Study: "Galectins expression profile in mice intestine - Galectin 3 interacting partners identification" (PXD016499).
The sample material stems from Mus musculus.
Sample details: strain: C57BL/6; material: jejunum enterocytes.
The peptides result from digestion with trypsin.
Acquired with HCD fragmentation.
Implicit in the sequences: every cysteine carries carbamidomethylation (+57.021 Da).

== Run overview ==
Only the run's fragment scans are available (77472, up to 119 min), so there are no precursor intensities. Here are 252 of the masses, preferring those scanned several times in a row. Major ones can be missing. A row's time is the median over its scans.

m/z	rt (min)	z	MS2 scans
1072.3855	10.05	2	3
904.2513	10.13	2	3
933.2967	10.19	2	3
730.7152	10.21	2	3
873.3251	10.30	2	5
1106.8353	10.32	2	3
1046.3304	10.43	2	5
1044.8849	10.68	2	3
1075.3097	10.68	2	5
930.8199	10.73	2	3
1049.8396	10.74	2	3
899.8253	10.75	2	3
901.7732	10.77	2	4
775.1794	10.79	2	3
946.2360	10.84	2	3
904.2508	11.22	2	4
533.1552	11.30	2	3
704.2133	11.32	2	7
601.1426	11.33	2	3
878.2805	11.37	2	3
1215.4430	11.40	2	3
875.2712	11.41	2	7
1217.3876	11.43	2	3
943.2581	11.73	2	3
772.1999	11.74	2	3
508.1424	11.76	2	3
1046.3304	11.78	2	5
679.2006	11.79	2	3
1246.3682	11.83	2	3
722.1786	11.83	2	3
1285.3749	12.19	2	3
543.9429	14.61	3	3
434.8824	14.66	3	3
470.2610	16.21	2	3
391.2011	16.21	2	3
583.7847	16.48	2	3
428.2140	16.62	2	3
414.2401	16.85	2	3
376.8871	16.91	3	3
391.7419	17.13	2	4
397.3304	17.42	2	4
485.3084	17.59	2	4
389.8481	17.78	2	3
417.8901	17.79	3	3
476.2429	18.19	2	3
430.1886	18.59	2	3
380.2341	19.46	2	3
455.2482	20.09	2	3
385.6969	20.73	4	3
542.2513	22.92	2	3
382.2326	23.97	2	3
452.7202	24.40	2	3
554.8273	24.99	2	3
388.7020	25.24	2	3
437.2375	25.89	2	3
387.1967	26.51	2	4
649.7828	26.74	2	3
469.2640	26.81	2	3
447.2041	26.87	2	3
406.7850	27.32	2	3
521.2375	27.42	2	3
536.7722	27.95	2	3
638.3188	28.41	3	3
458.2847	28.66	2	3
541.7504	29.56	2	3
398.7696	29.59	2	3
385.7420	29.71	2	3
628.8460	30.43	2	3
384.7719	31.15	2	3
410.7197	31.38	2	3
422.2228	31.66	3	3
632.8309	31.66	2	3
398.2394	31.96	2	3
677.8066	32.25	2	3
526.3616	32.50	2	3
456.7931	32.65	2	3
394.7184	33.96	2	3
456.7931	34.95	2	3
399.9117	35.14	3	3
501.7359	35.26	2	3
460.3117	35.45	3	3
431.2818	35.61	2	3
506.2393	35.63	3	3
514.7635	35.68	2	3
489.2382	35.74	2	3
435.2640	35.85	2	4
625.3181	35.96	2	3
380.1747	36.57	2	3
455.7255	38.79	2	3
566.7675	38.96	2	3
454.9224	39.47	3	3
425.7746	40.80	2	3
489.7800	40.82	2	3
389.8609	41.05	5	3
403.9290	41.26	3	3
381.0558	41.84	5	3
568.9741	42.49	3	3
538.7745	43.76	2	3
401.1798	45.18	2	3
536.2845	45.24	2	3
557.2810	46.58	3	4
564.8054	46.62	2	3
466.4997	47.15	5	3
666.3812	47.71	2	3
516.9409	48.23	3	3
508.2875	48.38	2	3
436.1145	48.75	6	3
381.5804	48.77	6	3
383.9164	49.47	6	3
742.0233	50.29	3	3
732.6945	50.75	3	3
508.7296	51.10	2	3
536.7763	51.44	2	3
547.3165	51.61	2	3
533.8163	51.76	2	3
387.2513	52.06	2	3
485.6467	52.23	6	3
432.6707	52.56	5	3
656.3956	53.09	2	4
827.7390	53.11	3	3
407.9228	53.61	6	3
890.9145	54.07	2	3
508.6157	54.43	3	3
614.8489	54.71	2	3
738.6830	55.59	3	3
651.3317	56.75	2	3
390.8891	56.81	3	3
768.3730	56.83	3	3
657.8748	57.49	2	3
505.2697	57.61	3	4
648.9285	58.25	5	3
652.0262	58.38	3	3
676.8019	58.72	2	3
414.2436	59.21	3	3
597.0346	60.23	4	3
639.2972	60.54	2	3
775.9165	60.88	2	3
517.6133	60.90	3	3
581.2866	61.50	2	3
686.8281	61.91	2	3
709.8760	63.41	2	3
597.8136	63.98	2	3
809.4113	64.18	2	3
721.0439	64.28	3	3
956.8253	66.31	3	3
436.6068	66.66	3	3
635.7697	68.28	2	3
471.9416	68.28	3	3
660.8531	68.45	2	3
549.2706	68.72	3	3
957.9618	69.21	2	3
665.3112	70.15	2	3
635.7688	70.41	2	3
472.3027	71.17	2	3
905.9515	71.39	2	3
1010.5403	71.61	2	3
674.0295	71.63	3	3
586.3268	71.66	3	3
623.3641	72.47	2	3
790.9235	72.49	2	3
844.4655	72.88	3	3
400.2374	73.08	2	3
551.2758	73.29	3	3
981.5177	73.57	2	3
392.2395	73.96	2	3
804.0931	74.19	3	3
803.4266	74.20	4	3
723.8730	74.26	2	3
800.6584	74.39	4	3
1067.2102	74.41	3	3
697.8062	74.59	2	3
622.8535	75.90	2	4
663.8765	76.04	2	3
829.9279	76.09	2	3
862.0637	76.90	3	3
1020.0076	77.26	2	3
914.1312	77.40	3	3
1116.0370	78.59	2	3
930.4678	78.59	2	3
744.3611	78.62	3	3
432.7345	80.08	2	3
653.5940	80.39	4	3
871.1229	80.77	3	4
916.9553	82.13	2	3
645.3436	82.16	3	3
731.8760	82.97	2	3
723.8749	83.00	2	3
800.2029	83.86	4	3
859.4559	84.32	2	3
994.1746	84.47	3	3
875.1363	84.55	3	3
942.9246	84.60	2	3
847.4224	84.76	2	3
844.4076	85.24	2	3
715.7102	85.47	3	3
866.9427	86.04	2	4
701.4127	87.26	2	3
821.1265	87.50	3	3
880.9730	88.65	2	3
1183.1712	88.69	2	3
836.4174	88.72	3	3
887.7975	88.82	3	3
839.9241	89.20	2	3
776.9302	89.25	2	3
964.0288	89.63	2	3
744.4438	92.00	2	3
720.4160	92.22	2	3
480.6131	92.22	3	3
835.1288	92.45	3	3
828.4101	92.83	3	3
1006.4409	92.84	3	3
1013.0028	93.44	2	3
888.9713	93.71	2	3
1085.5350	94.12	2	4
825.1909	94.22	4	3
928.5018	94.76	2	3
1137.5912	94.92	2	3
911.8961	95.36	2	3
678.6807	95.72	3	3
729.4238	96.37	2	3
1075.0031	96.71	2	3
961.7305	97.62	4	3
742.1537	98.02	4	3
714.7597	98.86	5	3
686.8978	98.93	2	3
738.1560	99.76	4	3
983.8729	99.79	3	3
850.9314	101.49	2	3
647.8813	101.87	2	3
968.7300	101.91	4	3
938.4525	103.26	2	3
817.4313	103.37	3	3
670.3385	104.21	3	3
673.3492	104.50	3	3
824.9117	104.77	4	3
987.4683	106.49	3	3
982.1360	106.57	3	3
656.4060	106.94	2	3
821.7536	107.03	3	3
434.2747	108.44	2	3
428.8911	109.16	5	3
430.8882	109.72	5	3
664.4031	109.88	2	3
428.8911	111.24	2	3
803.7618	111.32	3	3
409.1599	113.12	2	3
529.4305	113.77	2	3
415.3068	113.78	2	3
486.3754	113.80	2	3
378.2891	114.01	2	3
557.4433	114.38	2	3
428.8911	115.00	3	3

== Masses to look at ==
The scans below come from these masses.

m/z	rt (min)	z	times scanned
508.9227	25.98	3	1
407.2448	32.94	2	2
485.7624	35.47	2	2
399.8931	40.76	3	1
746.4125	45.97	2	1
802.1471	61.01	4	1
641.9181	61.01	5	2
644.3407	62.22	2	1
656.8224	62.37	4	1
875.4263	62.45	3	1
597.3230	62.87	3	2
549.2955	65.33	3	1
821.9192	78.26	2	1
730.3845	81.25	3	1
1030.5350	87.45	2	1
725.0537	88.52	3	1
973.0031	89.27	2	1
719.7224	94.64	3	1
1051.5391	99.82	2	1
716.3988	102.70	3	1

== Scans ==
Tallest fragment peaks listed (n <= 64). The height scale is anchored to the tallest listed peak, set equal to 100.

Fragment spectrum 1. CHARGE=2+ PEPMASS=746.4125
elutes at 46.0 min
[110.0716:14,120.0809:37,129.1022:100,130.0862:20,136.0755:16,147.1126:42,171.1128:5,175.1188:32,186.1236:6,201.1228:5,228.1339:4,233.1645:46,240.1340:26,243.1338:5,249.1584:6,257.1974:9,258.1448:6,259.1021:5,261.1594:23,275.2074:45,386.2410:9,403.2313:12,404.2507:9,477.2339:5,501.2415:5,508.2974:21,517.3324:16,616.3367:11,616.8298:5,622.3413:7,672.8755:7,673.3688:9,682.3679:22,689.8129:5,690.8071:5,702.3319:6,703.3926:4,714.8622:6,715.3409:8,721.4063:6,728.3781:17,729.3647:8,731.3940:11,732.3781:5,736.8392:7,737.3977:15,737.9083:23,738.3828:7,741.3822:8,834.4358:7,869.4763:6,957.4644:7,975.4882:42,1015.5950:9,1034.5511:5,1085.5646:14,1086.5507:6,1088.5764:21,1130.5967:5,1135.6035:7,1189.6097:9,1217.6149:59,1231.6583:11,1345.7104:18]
ID: FLTDLRNDIEKK, probability 99%
Annotated peaks: 147.1126 -> y1, 275.2074 -> y2, 404.2507 -> y3, 517.3324 -> y4, 1015.5950 -> y8, 508.2974 -> y8++, 1231.6583 -> y10, 616.3367 -> y10++, 672.8755 -> y11++, 261.1594 -> b2, 477.2339 -> b4, 975.4882 -> b8, 1088.5764 -> b9, 1217.6149 -> b10, 1345.7104 -> b11, 129.1022 -> y1-H2O, 130.0862 -> y1-NH3, 257.1974 -> y2-H2O, 386.2410 -> y3-H2O, 957.4644 -> b8-H2O, 233.1645 -> a2, 737.3977 -> p-H2O++, 737.9083 -> p-NH3++, 240.1340 -> internal-EK-H2O, 243.1338 -> internal-IE, 258.1448 -> internal-EK, 120.0809 -> F immonium

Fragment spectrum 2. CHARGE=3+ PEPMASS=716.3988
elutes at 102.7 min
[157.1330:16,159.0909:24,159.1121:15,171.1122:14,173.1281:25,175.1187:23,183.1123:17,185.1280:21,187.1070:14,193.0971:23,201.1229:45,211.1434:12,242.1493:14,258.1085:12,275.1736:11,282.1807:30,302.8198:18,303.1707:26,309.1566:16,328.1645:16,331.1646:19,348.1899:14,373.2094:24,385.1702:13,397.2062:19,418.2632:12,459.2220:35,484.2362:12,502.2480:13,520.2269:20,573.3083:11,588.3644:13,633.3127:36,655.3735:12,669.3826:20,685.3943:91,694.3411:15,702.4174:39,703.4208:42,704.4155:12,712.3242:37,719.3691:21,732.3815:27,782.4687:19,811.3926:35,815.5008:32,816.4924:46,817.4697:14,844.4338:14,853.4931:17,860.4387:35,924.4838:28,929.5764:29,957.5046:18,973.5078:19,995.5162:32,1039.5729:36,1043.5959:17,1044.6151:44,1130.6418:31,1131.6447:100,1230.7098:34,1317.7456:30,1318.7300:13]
ID: KEVQALIAEGIALVWESYK, probability 90%
Annotated peaks: 397.2062 -> y3, 712.3242 -> y5, 811.3926 -> y6, 924.4838 -> y7, 995.5162 -> y8, 669.3826 -> b6, 782.4687 -> b7, 1039.5729 -> b10, 159.0909 -> W immonium
Looks chimeric with: ISVSDLINGIASLK [z=2] - 201.1229 -> b2, 418.2632 -> y4, 502.2480 -> b5, 588.3644 -> y6, 1043.5959 -> y10, 1130.6418 -> y11

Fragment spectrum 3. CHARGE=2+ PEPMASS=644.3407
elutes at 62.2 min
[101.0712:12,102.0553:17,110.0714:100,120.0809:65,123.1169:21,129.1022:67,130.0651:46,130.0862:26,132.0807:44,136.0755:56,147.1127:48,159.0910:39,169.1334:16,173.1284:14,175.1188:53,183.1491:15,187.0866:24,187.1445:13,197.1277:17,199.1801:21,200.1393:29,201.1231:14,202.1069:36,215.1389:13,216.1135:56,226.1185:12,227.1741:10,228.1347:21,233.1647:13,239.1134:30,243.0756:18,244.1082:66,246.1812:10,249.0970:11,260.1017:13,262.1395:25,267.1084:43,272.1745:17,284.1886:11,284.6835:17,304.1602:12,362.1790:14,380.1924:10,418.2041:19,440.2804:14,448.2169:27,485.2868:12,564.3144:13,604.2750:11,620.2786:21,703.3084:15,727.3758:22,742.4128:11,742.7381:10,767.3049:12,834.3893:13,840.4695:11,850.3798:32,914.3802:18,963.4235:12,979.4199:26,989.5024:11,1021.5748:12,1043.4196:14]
ID: HEIALYIWDK, probability 99%
Annotated peaks: 147.1127 -> y1, 262.1395 -> y2, 448.2169 -> y3, 1021.5748 -> y8, 267.1084 -> b2, 380.1924 -> b3, 564.3144 -> b5, 727.3758 -> b6, 129.1022 -> y1-H2O, 130.0862 -> y1-NH3, 249.0970 -> b2-H2O, 362.1790 -> b3-H2O, 239.1134 -> a2, 102.0553 -> E immonium, 110.0714 -> H immonium, 136.0755 -> Y immonium, 159.0910 -> W immonium

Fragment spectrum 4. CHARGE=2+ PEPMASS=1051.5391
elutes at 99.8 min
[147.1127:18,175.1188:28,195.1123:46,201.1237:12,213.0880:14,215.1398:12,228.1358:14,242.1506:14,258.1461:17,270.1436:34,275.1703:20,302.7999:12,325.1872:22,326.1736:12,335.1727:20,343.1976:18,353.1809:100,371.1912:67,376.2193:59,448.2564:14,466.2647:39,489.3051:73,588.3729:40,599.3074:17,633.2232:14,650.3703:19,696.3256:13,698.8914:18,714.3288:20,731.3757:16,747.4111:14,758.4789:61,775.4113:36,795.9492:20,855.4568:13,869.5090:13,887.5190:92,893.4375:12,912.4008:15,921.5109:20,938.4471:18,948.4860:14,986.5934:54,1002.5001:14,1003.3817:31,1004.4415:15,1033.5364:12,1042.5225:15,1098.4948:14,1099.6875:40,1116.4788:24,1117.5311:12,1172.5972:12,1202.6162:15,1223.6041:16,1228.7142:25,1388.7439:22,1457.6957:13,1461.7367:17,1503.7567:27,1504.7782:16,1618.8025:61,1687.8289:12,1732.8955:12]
ID: [+42.0106]-LGGTIDDCELVEGLVLTQK, probability 85%
Annotated peaks: 147.1127 -> y1, 275.1703 -> y2, 376.2193 -> y3, 489.3051 -> y4, 588.3729 -> y5, 758.4789 -> y7, 887.5190 -> y8, 986.5934 -> y9, 1099.6875 -> y10, 1228.7142 -> y11, 1388.7439 -> y12, 1503.7567 -> y13, 1618.8025 -> y14, 270.1436 -> b3, 371.1912 -> b4, 599.3074 -> b6, 714.3288 -> b7, 1116.4788 -> b10, 258.1461 -> y2-NH3, 869.5090 -> y8-H2O, 195.1123 -> b2-H2O, 353.1809 -> b4-H2O, 466.2647 -> b5-H2O, 696.3256 -> b7-H2O, 1098.4948 -> b10-H2O, 242.1506 -> a3, 343.1976 -> a4, 1042.5225 -> p-H2O++, 215.1398 -> internal-TI

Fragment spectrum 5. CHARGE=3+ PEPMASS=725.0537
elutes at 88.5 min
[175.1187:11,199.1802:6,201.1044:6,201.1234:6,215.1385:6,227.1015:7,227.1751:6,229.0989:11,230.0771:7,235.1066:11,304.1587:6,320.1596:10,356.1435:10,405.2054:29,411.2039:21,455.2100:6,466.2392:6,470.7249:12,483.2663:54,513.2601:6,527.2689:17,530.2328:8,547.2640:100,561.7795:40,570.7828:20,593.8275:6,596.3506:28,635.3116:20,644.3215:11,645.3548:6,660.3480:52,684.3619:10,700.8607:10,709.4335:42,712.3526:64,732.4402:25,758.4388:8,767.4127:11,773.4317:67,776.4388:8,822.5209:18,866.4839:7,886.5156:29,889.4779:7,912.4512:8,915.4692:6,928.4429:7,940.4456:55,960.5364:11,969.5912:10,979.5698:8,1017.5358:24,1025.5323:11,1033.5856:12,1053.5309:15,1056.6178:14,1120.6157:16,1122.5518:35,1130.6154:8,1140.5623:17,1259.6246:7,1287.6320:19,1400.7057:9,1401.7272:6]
ID: RPACGGLPMISFLILPM[+15.9949]QR, probability 99%
Annotated peaks: 175.1187 -> y1, 547.2640 -> y4, 660.3480 -> y5, 773.4317 -> y6, 886.5156 -> y7, 1033.5856 -> y8, 1120.6157 -> y9, 712.3526 -> b7, 405.2054 -> b8++, 940.4456 -> b9, 470.7249 -> b9++, 1053.5309 -> b10, 527.2689 -> b10++, 1140.5623 -> b11, 570.7828 -> b11++, 1287.6320 -> b12, 644.3215 -> b12++, 1400.7057 -> b13, 700.8607 -> b13++, 483.2663 -> y4-CH4SO, 530.2328 -> y4-NH3, 596.3506 -> y5-CH4SO, 709.4335 -> y6-CH4SO, 822.5209 -> y7-CH4SO, 969.5912 -> y8-CH4SO, 1056.6178 -> y9-CH4SO, 1122.5518 -> b11-H2O, 561.7795 -> b11-H2O++, 635.3116 -> b12-H2O++, 684.3619 -> a7, 912.4512 -> a9, 1025.5323 -> a10, 199.1802 -> internal-LI-CO, 201.1044 -> internal-PM-CO, 201.1234 -> internal-IS, 227.1751 -> internal-LI, 229.0989 -> internal-PM, 235.1066 -> internal-SF

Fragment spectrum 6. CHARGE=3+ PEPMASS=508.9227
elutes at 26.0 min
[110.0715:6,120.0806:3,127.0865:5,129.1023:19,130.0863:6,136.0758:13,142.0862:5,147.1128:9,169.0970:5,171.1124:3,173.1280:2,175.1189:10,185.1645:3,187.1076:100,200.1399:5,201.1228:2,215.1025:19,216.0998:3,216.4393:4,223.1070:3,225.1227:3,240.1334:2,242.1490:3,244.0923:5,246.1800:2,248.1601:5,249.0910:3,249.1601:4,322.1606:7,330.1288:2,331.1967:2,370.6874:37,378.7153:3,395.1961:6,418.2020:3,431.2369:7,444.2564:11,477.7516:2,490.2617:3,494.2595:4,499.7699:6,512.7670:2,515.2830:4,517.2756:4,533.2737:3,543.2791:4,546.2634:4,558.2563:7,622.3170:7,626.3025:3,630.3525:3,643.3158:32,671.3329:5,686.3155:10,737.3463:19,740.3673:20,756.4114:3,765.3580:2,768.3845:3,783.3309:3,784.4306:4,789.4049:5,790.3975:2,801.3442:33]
ID: NEEKPVQM[+15.9949]MFKK, probability 60% / NEEKPVQMM[+15.9949]FKK, probability 30%
Annotated peaks, assuming the first: 147.1128 -> y1, 512.7670 -> y8++, 244.0923 -> b2, 129.1023 -> y1-H2O, 130.0863 -> y1-NH3, 216.0998 -> a2, 120.0806 -> F immonium
Looks chimeric with: DVDGAYM[+15.9949]TK [z=2] - 215.1025 -> b2, 248.1601 -> y2, 330.1288 -> b3, 395.1961 -> y3, 558.2563 -> y4, 686.3155 -> y6, 801.3442 -> y7

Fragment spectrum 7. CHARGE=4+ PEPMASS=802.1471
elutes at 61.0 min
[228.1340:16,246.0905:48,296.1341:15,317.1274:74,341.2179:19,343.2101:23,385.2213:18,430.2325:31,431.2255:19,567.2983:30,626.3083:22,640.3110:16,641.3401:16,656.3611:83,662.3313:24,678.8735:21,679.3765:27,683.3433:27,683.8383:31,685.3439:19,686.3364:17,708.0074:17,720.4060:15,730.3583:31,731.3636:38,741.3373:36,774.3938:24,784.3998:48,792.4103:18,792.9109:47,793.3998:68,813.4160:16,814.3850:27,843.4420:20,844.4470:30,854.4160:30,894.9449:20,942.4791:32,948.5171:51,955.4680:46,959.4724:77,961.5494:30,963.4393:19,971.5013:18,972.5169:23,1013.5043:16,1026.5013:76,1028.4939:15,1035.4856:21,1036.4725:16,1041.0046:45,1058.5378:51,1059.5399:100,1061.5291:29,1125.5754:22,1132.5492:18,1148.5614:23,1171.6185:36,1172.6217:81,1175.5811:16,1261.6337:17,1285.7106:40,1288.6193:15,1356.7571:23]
ID: RLDHYEKPELSLGSYEYVATLDYCRK, probability 99%
Annotated peaks: 626.3083 -> y4, 741.3373 -> y5, 854.4160 -> y6, 955.4680 -> y7, 1026.5013 -> y8, 1125.5754 -> y9, 1288.6193 -> y10, 1132.5492 -> y19++, 385.2213 -> b3, 685.3439 -> b5, 814.3850 -> b6, 942.4791 -> b7, 641.3401 -> b10++, 813.4160 -> b14++, 894.9449 -> b15++, 959.4724 -> b16++, 1041.0046 -> b17++

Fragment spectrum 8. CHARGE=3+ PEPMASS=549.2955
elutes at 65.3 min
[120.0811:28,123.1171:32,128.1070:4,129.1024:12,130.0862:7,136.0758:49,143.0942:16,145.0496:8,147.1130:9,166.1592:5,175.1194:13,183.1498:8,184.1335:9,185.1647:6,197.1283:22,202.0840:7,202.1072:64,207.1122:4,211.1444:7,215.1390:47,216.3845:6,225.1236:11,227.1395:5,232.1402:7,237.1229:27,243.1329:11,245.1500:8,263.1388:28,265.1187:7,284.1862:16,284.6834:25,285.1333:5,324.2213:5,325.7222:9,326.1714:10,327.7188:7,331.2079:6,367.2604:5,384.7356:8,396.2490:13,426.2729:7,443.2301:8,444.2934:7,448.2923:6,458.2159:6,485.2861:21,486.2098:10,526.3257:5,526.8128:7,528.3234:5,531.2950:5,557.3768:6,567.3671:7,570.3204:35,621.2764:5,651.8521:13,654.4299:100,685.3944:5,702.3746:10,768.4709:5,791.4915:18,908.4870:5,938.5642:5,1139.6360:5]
ID: ELTYSNFHPLLVGR, probability 99%
Annotated peaks: 175.1194 -> y1, 232.1402 -> y2, 331.2079 -> y3, 444.2934 -> y4, 557.3768 -> y5, 654.4299 -> y6, 327.7188 -> y6++, 791.4915 -> y7, 396.2490 -> y7++, 938.5642 -> y8, 1139.6360 -> y10, 570.3204 -> y10++, 651.8521 -> y11++, 702.3746 -> y12++, 243.1329 -> b2, 225.1236 -> b2-H2O, 326.1714 -> b3-H2O, 215.1390 -> a2, 183.1498 -> internal-PL-CO, 202.0840 -> internal-SN, 211.1444 -> internal-PL, 237.1229 -> internal-TY-CO, 265.1187 -> internal-TY, 285.1333 -> internal-FH, 486.2098 -> internal-SNFH, 120.0811 -> F immonium, 136.0758 -> Y immonium

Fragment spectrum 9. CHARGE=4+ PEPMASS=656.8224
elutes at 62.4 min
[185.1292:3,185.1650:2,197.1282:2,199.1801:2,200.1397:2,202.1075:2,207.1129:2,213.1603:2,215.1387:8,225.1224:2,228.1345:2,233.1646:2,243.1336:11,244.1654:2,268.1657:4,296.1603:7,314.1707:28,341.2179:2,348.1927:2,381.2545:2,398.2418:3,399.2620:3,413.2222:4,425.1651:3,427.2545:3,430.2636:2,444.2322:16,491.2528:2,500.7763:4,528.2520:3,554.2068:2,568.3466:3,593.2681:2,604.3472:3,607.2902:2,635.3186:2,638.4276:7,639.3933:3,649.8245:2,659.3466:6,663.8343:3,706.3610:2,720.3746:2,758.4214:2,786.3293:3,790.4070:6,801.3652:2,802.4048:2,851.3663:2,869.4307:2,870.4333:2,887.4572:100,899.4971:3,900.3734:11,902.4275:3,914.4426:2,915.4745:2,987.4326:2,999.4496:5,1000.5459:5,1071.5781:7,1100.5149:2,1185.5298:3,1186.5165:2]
ID: GIWHNNEKSFLIWVNEEDHTR, probability 90%
Annotated peaks: 413.2222 -> y3, 207.1129 -> y3++, 528.2520 -> y4, 786.3293 -> y6, 900.3734 -> y7, 999.4496 -> y8, 1185.5298 -> y9, 593.2681 -> y9++, 706.3610 -> y11++, 887.4572 -> y14++, 851.3663 -> b7, 607.2902 -> b10++, 663.8343 -> b11++, 720.3746 -> b12++, 348.1927 -> internal-SFL
Looks chimeric with: ELALPGELTQSR [z=2] - 243.1336 -> b2, 314.1707 -> b3, 427.2545 -> b4, 790.4070 -> y7, 1000.5459 -> y9, 1071.5781 -> y10

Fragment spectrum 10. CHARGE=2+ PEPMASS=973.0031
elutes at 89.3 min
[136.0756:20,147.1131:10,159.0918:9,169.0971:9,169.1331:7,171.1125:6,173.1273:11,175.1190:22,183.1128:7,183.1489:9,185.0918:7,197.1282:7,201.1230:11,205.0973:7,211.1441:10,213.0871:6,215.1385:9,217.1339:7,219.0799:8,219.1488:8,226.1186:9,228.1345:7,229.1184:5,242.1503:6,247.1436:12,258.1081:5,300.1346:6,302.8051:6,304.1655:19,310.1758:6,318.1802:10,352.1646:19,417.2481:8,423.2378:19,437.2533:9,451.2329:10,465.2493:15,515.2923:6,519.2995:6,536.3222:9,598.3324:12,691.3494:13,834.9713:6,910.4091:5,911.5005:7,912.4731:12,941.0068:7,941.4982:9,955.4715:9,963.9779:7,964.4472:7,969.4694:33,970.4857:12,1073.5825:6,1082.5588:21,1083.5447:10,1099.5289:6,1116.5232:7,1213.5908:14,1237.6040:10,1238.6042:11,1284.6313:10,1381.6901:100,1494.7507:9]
ID: VFGFLPAMIGGQEGPAPTR, probability 99%
Annotated peaks: 175.1190 -> y1, 598.3324 -> y6, 969.4694 -> y10, 1082.5588 -> y11, 1213.5908 -> y12, 1284.6313 -> y13, 1381.6901 -> y14, 691.3494 -> y14++, 1494.7507 -> y15, 247.1436 -> b2, 304.1655 -> b3, 451.2329 -> b4, 219.1488 -> a2, 423.2378 -> a4, 226.1186 -> internal-GPA, 228.1345 -> internal-IGG, 300.1346 -> internal-PAM, 318.1802 -> internal-GFL, 352.1646 -> internal-FGF, 465.2493 -> internal-FGFL

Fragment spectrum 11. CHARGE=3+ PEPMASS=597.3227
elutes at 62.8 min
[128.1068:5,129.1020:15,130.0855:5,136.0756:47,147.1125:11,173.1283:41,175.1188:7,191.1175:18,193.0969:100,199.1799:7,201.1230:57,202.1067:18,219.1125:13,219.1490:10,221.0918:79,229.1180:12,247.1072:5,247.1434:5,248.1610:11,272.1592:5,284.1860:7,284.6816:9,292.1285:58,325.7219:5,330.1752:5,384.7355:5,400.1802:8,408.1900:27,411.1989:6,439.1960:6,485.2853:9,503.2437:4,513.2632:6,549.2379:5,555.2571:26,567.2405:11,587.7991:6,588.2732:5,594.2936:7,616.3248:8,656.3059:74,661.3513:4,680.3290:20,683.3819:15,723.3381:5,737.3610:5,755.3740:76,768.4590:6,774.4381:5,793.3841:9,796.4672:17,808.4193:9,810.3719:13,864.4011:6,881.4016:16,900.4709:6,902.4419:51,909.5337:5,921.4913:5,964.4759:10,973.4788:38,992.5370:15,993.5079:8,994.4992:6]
ID: QRVGLELIASENFASR, probability 90%
Annotated peaks: 175.1188 -> y1, 594.2936 -> y5, 723.3381 -> y6, 810.3719 -> y7, 881.4016 -> y8, 994.4992 -> y9, 683.3819 -> b6, 796.4672 -> b7, 909.5337 -> b8, 808.4193 -> b15++, 864.4011 -> y8-NH3

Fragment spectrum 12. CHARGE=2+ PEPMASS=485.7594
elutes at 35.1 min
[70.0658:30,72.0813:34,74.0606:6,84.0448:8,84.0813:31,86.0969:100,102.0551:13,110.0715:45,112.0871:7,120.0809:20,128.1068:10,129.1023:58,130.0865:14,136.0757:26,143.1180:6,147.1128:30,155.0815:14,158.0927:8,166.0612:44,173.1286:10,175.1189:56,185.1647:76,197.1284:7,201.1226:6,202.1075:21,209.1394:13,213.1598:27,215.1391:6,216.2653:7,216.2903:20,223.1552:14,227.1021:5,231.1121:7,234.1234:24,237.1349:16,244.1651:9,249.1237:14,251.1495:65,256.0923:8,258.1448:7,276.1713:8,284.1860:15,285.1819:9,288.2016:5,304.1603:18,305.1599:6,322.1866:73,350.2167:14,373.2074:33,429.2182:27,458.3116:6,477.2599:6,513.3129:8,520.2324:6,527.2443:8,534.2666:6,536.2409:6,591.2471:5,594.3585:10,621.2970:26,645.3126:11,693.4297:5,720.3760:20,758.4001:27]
ID: IHVSPDFR, probability 99%
Annotated peaks: 175.1189 -> y1, 322.1866 -> y2, 534.2666 -> y4, 621.2970 -> y5, 429.2182 -> y7++, 251.1495 -> b2, 350.2167 -> b3, 158.0927 -> y1-NH3, 305.1599 -> y2-NH3, 223.1552 -> a2, 209.1394 -> internal-HV-CO, 237.1349 -> internal-HV, 70.0658 -> P immonium, 72.0813 -> V immonium, 86.0969 -> L/I immonium, 110.0715 -> H immonium, 112.0871 -> R-NH3 immonium, 120.0809 -> F immonium

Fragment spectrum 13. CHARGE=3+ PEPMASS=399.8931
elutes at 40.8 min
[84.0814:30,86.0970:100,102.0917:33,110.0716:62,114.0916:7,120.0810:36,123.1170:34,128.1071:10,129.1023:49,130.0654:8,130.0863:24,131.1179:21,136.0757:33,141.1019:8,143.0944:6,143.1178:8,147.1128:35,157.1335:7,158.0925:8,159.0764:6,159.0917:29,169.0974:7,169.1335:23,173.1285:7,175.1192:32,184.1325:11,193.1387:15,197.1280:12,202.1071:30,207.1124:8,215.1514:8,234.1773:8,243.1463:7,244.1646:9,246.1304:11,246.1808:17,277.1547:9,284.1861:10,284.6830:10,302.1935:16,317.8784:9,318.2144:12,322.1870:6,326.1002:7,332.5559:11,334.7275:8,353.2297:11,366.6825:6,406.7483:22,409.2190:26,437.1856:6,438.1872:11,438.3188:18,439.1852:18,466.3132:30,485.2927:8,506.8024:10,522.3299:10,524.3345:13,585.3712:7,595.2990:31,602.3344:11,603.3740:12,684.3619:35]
ID: RPVLHWSFR, probability 99%
Annotated peaks: 175.1192 -> y1, 322.1870 -> y2, 409.2190 -> y3, 595.2990 -> y4, 366.6825 -> y5++, 353.2297 -> b3, 466.3132 -> b4, 603.3740 -> b5, 302.1935 -> b5++, 158.0925 -> y1-NH3, 438.3188 -> a4, 86.0970 -> L/I immonium, 110.0716 -> H immonium, 120.0810 -> F immonium, 159.0917 -> W immonium

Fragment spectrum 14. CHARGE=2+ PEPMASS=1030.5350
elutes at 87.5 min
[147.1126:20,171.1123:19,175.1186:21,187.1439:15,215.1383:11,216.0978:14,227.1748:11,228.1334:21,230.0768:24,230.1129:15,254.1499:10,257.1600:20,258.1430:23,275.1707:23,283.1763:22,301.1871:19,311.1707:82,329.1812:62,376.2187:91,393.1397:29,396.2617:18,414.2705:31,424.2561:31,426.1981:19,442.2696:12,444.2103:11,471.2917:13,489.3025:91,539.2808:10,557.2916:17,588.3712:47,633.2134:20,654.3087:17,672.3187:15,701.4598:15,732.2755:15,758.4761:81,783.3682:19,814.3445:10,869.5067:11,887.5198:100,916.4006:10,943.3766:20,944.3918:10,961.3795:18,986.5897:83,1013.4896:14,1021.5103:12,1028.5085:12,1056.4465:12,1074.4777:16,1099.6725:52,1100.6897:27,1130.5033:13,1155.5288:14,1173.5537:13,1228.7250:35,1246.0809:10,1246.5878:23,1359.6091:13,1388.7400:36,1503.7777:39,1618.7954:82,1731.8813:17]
Relative to scan 4, this peptide measures about 42.01 Da lighter. Recurring here: scan 4's y7, y8, y9, y10, y11, y12, y13 and y14. Moved by the same mass: that scan's b3 to 228.1334, b4 to 329.1812, b6 to 557.2916, b7 to 672.3187, b10 to 1074.4777.
ID: LGGTIDDCELVEGLVLTQK, probability 99%
Annotated peaks: 147.1126 -> y1, 275.1707 -> y2, 376.2187 -> y3, 489.3025 -> y4, 588.3712 -> y5, 701.4598 -> y6, 758.4761 -> y7, 887.5198 -> y8, 986.5897 -> y9, 1099.6725 -> y10, 1228.7250 -> y11, 1388.7400 -> y12, 1503.7777 -> y13, 1618.7954 -> y14, 1731.8813 -> y15, 171.1123 -> b2, 228.1334 -> b3, 329.1812 -> b4, 442.2696 -> b5, 557.2916 -> b6, 672.3187 -> b7, 1074.4777 -> b10, 1173.5537 -> b11, 1359.6091 -> b13, 257.1600 -> y2-H2O, 258.1430 -> y2-NH3, 471.2917 -> y4-H2O, 869.5067 -> y8-H2O, 311.1707 -> b4-H2O, 424.2561 -> b5-H2O, 539.2808 -> b6-H2O, 654.3087 -> b7-H2O, 814.3445 -> b8-H2O, 943.3766 -> b9-H2O, 1155.5288 -> b11-H2O, 301.1871 -> a4, 414.2705 -> a5, 187.1439 -> internal-TI-CO, 215.1383 -> internal-TI, 216.0978 -> internal-GGT, 230.1129 -> internal-TQ

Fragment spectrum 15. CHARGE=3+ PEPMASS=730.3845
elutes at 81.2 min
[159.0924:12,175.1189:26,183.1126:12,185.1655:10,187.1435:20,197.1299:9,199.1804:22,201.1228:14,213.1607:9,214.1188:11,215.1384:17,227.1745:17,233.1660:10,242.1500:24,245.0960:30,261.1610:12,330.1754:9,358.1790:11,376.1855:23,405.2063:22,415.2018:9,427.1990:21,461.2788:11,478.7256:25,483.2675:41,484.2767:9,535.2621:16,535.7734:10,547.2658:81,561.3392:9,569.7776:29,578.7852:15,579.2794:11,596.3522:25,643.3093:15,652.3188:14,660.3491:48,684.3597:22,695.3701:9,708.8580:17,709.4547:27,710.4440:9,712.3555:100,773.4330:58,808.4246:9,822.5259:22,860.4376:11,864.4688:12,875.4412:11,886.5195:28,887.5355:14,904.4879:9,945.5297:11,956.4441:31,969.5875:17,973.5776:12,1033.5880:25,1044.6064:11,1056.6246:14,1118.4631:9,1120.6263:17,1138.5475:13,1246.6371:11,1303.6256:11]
Relative to scan 5, this peptide measures about 15.99 Da heavier. The peaks in common include scan 5's b8++, y1, y4, y5, y6, y7, y8 and y9. Shifted by that mass, divided by the ion's charge: that scan's b9 to 956.4441, b9++ to 478.7256, b10++ to 535.2621, b11++ to 578.7852, b12 to 1303.6256.
ID: RPACGGLPM[+15.9949]ISFLILPM[+15.9949]QR, probability 99%
Annotated peaks: 175.1189 -> y1, 547.2658 -> y4, 660.3491 -> y5, 773.4330 -> y6, 886.5195 -> y7, 1033.5880 -> y8, 1120.6263 -> y9, 712.3555 -> b7, 405.2063 -> b8++, 956.4441 -> b9, 478.7256 -> b9++, 535.2621 -> b10++, 578.7852 -> b11++, 1303.6256 -> b12, 652.3188 -> b12++, 708.8580 -> b13++, 483.2675 -> y4-CH4SO, 596.3522 -> y5-CH4SO, 969.5875 -> y8-CH4SO, 1056.6246 -> y9-CH4SO, 1138.5475 -> b11-H2O, 569.7776 -> b11-H2O++, 643.3093 -> b12-H2O++, 684.3597 -> a7, 183.1126 -> internal-IS-H2O, 199.1804 -> internal-LI-CO, 201.1228 -> internal-IS, 227.1745 -> internal-LI, 233.1660 -> internal-FL-CO, 245.0960 -> internal-PM[+15.9949], 261.1610 -> internal-FL, 358.1790 -> internal-LPM[+15.9949], 415.2018 -> internal-GLPM[+15.9949], 461.2788 -> internal-ISFL

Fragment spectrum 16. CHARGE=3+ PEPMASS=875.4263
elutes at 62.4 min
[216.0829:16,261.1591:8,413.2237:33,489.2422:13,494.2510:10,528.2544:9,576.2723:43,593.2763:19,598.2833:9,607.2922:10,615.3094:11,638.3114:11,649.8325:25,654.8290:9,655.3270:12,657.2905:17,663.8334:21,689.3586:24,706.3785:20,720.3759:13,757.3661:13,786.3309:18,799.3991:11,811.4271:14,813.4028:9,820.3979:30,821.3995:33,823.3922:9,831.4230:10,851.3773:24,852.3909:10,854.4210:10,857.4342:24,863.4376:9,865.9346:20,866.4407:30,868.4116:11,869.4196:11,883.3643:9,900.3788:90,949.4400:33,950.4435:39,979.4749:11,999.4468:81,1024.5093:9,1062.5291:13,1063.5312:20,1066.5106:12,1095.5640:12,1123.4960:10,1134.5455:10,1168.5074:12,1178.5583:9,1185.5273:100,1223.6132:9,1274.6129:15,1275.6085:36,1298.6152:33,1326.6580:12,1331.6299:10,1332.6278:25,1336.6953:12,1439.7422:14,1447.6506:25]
Same neutral mass as scan 9, at another charge and at about the same time. Recurring here: that scan's b12++, y3, y4, y6, y7, y8, y9 and y9++.
ID: GIWHNNEKSFLIWVNEEDHTR, probability 99%
Annotated peaks: 413.2237 -> y3, 528.2544 -> y4, 657.2905 -> y5, 786.3309 -> y6, 900.3788 -> y7, 999.4468 -> y8, 1185.5273 -> y9, 593.2763 -> y9++, 1298.6152 -> y10, 823.3922 -> y13++, 1134.5455 -> y18++, 494.2510 -> b4, 851.3773 -> b7, 979.4749 -> b8, 1066.5106 -> b9, 607.2922 -> b10++, 1326.6580 -> b11, 663.8334 -> b11++, 1439.7422 -> b12, 720.3759 -> b12++, 813.4028 -> b13++, 883.3643 -> y7-NH3, 1168.5074 -> y9-NH3, 1275.6085 -> y20-NH3++, 598.2833 -> b10-H2O++, 654.8290 -> b11-H2O++, 655.3270 -> b11-NH3++, 869.4196 -> p-H2O+++, 261.1591 -> internal-FL
Looks chimeric with: TAEDGPDLEMLSGQER [z=2] - 489.2422 -> y4, 576.2723 -> y5, 689.3586 -> y6, 820.3979 -> y7, 949.4400 -> y8, 1062.5291 -> y9, 1331.6299 -> y12

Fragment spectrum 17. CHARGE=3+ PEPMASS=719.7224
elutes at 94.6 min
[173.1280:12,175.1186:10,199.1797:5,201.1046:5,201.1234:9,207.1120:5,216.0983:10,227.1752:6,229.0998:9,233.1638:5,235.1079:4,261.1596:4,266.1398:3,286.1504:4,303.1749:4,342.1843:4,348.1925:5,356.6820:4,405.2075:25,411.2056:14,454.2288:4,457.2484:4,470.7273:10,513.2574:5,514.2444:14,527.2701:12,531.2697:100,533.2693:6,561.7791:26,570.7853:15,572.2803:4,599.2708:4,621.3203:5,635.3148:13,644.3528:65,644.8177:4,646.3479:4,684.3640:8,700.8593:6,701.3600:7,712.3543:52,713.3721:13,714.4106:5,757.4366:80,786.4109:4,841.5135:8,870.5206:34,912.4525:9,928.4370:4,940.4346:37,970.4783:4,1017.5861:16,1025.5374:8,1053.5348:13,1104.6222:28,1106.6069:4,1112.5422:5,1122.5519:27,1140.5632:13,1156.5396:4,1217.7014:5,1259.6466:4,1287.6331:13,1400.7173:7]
Against scan 5, this peptide measures about 15.99 Da lighter. Recurring here: scan 5's b10, b10++, b11, b11++, b12, b13, b13++ and y1. Moved by the same mass: scan 5's y4 to 531.2697, y5 to 644.3528, y6 to 757.4366, y7 to 870.5206, y8 to 1017.5861.
ID: RPACGGLPMISFLILPMQR, probability 99%
Annotated peaks: 175.1186 -> y1, 303.1749 -> y2, 531.2697 -> y4, 266.1398 -> y4++, 644.3528 -> y5, 757.4366 -> y6, 870.5206 -> y7, 1017.5861 -> y8, 1104.6222 -> y9, 1217.7014 -> y10, 599.2708 -> b6, 712.3543 -> b7, 356.6820 -> b7++, 405.2075 -> b8++, 470.7273 -> b9++, 1053.5348 -> b10, 527.2701 -> b10++, 1140.5632 -> b11, 570.7853 -> b11++, 1287.6331 -> b12, 1400.7173 -> b13, 700.8593 -> b13++, 286.1504 -> y2-NH3, 513.2574 -> y4-H2O, 514.2444 -> y4-NH3, 1122.5519 -> b11-H2O, 561.7791 -> b11-H2O++, 635.3148 -> b12-H2O++, 684.3640 -> a7, 1025.5374 -> a10, 173.1280 -> internal-IS-CO, 199.1797 -> internal-LI-CO, 201.1046 -> internal-PM-CO, 201.1234 -> internal-IS, 207.1120 -> internal-SF-CO, 227.1752 -> internal-LI, 229.0998 -> internal-PM, 233.1638 -> internal-FL-CO, 235.1079 -> internal-SF, 261.1596 -> internal-FL, 342.1843 -> internal-LPM, 348.1925 -> internal-ISF, 701.3600 -> b13++ isotope

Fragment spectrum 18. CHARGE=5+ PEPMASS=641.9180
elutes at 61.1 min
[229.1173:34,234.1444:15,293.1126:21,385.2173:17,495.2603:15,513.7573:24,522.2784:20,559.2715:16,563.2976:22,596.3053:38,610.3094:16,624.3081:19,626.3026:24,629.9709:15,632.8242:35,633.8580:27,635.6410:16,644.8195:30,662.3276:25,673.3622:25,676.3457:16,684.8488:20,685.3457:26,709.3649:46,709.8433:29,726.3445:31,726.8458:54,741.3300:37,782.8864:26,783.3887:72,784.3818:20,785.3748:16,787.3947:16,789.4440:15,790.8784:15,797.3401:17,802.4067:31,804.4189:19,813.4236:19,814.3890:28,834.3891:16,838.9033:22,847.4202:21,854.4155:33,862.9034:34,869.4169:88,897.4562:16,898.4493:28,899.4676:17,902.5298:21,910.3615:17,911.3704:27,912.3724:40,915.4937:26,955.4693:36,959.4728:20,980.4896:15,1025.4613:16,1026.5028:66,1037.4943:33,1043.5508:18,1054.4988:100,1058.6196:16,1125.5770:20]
The same neutral mass as scan 7, in a different charge state and at about the same time. Shared peaks include scan 7's b14++, b16++, y4, y5, y6, y7, y8 and y9.
ID: RLDHYEKPELSLGSYEYVATLDYCRK, probability 99%
Annotated peaks: 626.3026 -> y4, 741.3300 -> y5, 854.4155 -> y6, 955.4693 -> y7, 1026.5028 -> y8, 513.7573 -> y8++, 1125.5770 -> y9, 563.2976 -> y9++, 644.8195 -> y10++, 790.8784 -> y12++, 834.3891 -> y13++, 862.9034 -> y14++, 385.2173 -> b3, 522.2784 -> b4, 685.3457 -> b5, 229.1173 -> b5+++, 814.3890 -> b6, 684.8488 -> b11++, 813.4236 -> b14++, 959.4728 -> b16++, 632.8242 -> b10-NH3++, 676.3457 -> b11-NH3++, 804.4189 -> b14-H2O++

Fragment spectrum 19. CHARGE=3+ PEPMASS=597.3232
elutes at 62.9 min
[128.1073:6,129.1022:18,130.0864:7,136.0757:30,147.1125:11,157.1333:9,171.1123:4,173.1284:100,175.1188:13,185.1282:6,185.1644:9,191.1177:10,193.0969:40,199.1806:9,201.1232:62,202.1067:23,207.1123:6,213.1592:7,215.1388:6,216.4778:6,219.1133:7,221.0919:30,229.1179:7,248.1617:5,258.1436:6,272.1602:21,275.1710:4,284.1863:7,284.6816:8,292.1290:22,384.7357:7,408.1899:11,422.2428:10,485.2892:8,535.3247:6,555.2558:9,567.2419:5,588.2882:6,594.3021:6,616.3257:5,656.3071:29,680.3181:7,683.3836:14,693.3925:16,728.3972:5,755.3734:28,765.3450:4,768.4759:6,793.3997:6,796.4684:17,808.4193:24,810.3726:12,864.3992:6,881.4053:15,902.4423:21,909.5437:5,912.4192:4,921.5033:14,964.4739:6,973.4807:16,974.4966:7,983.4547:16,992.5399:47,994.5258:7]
Same precursor as scan 11 and at about the same time. The peaks in common include scan 11's b6, b7, b8, b15++, y1, y5, y7 and y8.
ID: QRVGLELIASENFASR, probability 90%
Annotated peaks: 175.1188 -> y1, 594.3021 -> y5, 810.3726 -> y7, 881.4053 -> y8, 683.3836 -> b6, 796.4684 -> b7, 909.5437 -> b8, 808.4193 -> b15++, 864.3992 -> y8-NH3, 768.4759 -> a7
Looks chimeric with: TVALDGTLFQK [z=2] - 147.1125 -> y1, 201.1232 -> b2, 272.1602 -> b3, 275.1710 -> y2, 422.2428 -> y3, 535.3247 -> y4, 693.3925 -> y6, 921.5033 -> y8, 992.5399 -> y9

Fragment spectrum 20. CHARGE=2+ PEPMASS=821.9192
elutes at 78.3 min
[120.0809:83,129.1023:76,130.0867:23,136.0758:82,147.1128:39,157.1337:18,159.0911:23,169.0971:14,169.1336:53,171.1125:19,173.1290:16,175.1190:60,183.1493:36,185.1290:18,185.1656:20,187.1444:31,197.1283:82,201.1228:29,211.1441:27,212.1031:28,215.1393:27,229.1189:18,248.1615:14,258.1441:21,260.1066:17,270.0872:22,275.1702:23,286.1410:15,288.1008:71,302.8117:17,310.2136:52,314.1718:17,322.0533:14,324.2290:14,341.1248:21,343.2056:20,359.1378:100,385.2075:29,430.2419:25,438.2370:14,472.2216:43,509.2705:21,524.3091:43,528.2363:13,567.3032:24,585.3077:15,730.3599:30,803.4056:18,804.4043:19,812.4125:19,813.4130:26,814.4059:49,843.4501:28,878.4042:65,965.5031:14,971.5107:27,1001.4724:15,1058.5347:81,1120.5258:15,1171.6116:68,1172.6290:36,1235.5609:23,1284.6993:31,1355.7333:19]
ID: [+42.0106]-NMALLSQLYHSPAR, probability 80%
Annotated peaks: 175.1190 -> y1, 343.2056 -> y3, 430.2419 -> y4, 567.3032 -> y5, 730.3599 -> y6, 843.4501 -> y7, 971.5107 -> y8, 1058.5347 -> y9, 1171.6116 -> y10, 1284.6993 -> y11, 1355.7333 -> y12, 288.1008 -> b2, 359.1378 -> b3, 472.2216 -> b4, 585.3077 -> b5, 270.0872 -> b2-H2O, 341.1248 -> b3-H2O, 260.1066 -> a2, 813.4130 -> p-NH3++, 136.0758 -> Y immonium

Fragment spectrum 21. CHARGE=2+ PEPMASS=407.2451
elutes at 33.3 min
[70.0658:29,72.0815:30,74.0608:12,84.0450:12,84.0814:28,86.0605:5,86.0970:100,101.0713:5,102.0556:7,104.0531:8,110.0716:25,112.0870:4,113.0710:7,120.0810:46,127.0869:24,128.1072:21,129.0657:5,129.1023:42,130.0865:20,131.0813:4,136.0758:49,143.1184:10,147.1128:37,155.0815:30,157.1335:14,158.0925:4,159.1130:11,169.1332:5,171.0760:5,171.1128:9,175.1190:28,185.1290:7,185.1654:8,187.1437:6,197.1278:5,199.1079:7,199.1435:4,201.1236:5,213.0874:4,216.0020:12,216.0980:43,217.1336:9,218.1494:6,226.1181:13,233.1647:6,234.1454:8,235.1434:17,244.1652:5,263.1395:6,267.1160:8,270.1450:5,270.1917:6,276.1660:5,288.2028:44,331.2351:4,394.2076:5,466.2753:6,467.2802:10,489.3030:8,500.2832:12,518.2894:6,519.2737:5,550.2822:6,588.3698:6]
ID: [+26.0157]-AGAVSALAK, probability 85%
Annotated peaks: 147.1128 -> y1, 218.1494 -> y2, 331.2351 -> y3, 489.3030 -> y5, 588.3698 -> y6, 155.0815 -> b2, 226.1181 -> b3, 129.1023 -> y1-H2O, 130.0865 -> y1-NH3, 201.1236 -> y2-NH3, 394.2076 -> b5-H2O, 70.0658 -> a1, 127.0869 -> a2, 72.0815 -> V immonium, 84.0814 -> K-NH3 immonium, 86.0970 -> L/I immonium

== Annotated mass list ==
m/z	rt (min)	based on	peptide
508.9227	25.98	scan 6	NEEKPVQM[+15.9949]MFKK (site uncertain)
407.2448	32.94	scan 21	[+26.0157]-AGAVSALAK
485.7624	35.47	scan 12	IHVSPDFR
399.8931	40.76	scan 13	RPVLHWSFR
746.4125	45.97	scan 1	FLTDLRNDIEKK
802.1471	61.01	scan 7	RLDHYEKPELSLGSYEYVATLDYCRK
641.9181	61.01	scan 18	RLDHYEKPELSLGSYEYVATLDYCRK
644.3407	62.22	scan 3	HEIALYIWDK
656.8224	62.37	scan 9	GIWHNNEKSFLIWVNEEDHTR
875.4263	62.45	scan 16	GIWHNNEKSFLIWVNEEDHTR
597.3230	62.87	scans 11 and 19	QRVGLELIASENFASR
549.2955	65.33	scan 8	ELTYSNFHPLLVGR
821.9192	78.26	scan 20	[+42.0106]-NMALLSQLYHSPAR (uncertain)
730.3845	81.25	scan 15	RPACGGLPM[+15.9949]ISFLILPM[+15.9949]QR
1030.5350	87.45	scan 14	LGGTIDDCELVEGLVLTQK
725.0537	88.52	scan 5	RPACGGLPMISFLILPM[+15.9949]QR
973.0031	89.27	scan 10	VFGFLPAMIGGQEGPAPTR
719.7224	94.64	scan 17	RPACGGLPMISFLILPMQR
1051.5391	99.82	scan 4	[+42.0106]-LGGTIDDCELVEGLVLTQK
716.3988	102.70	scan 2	KEVQALIAEGIALVWESYK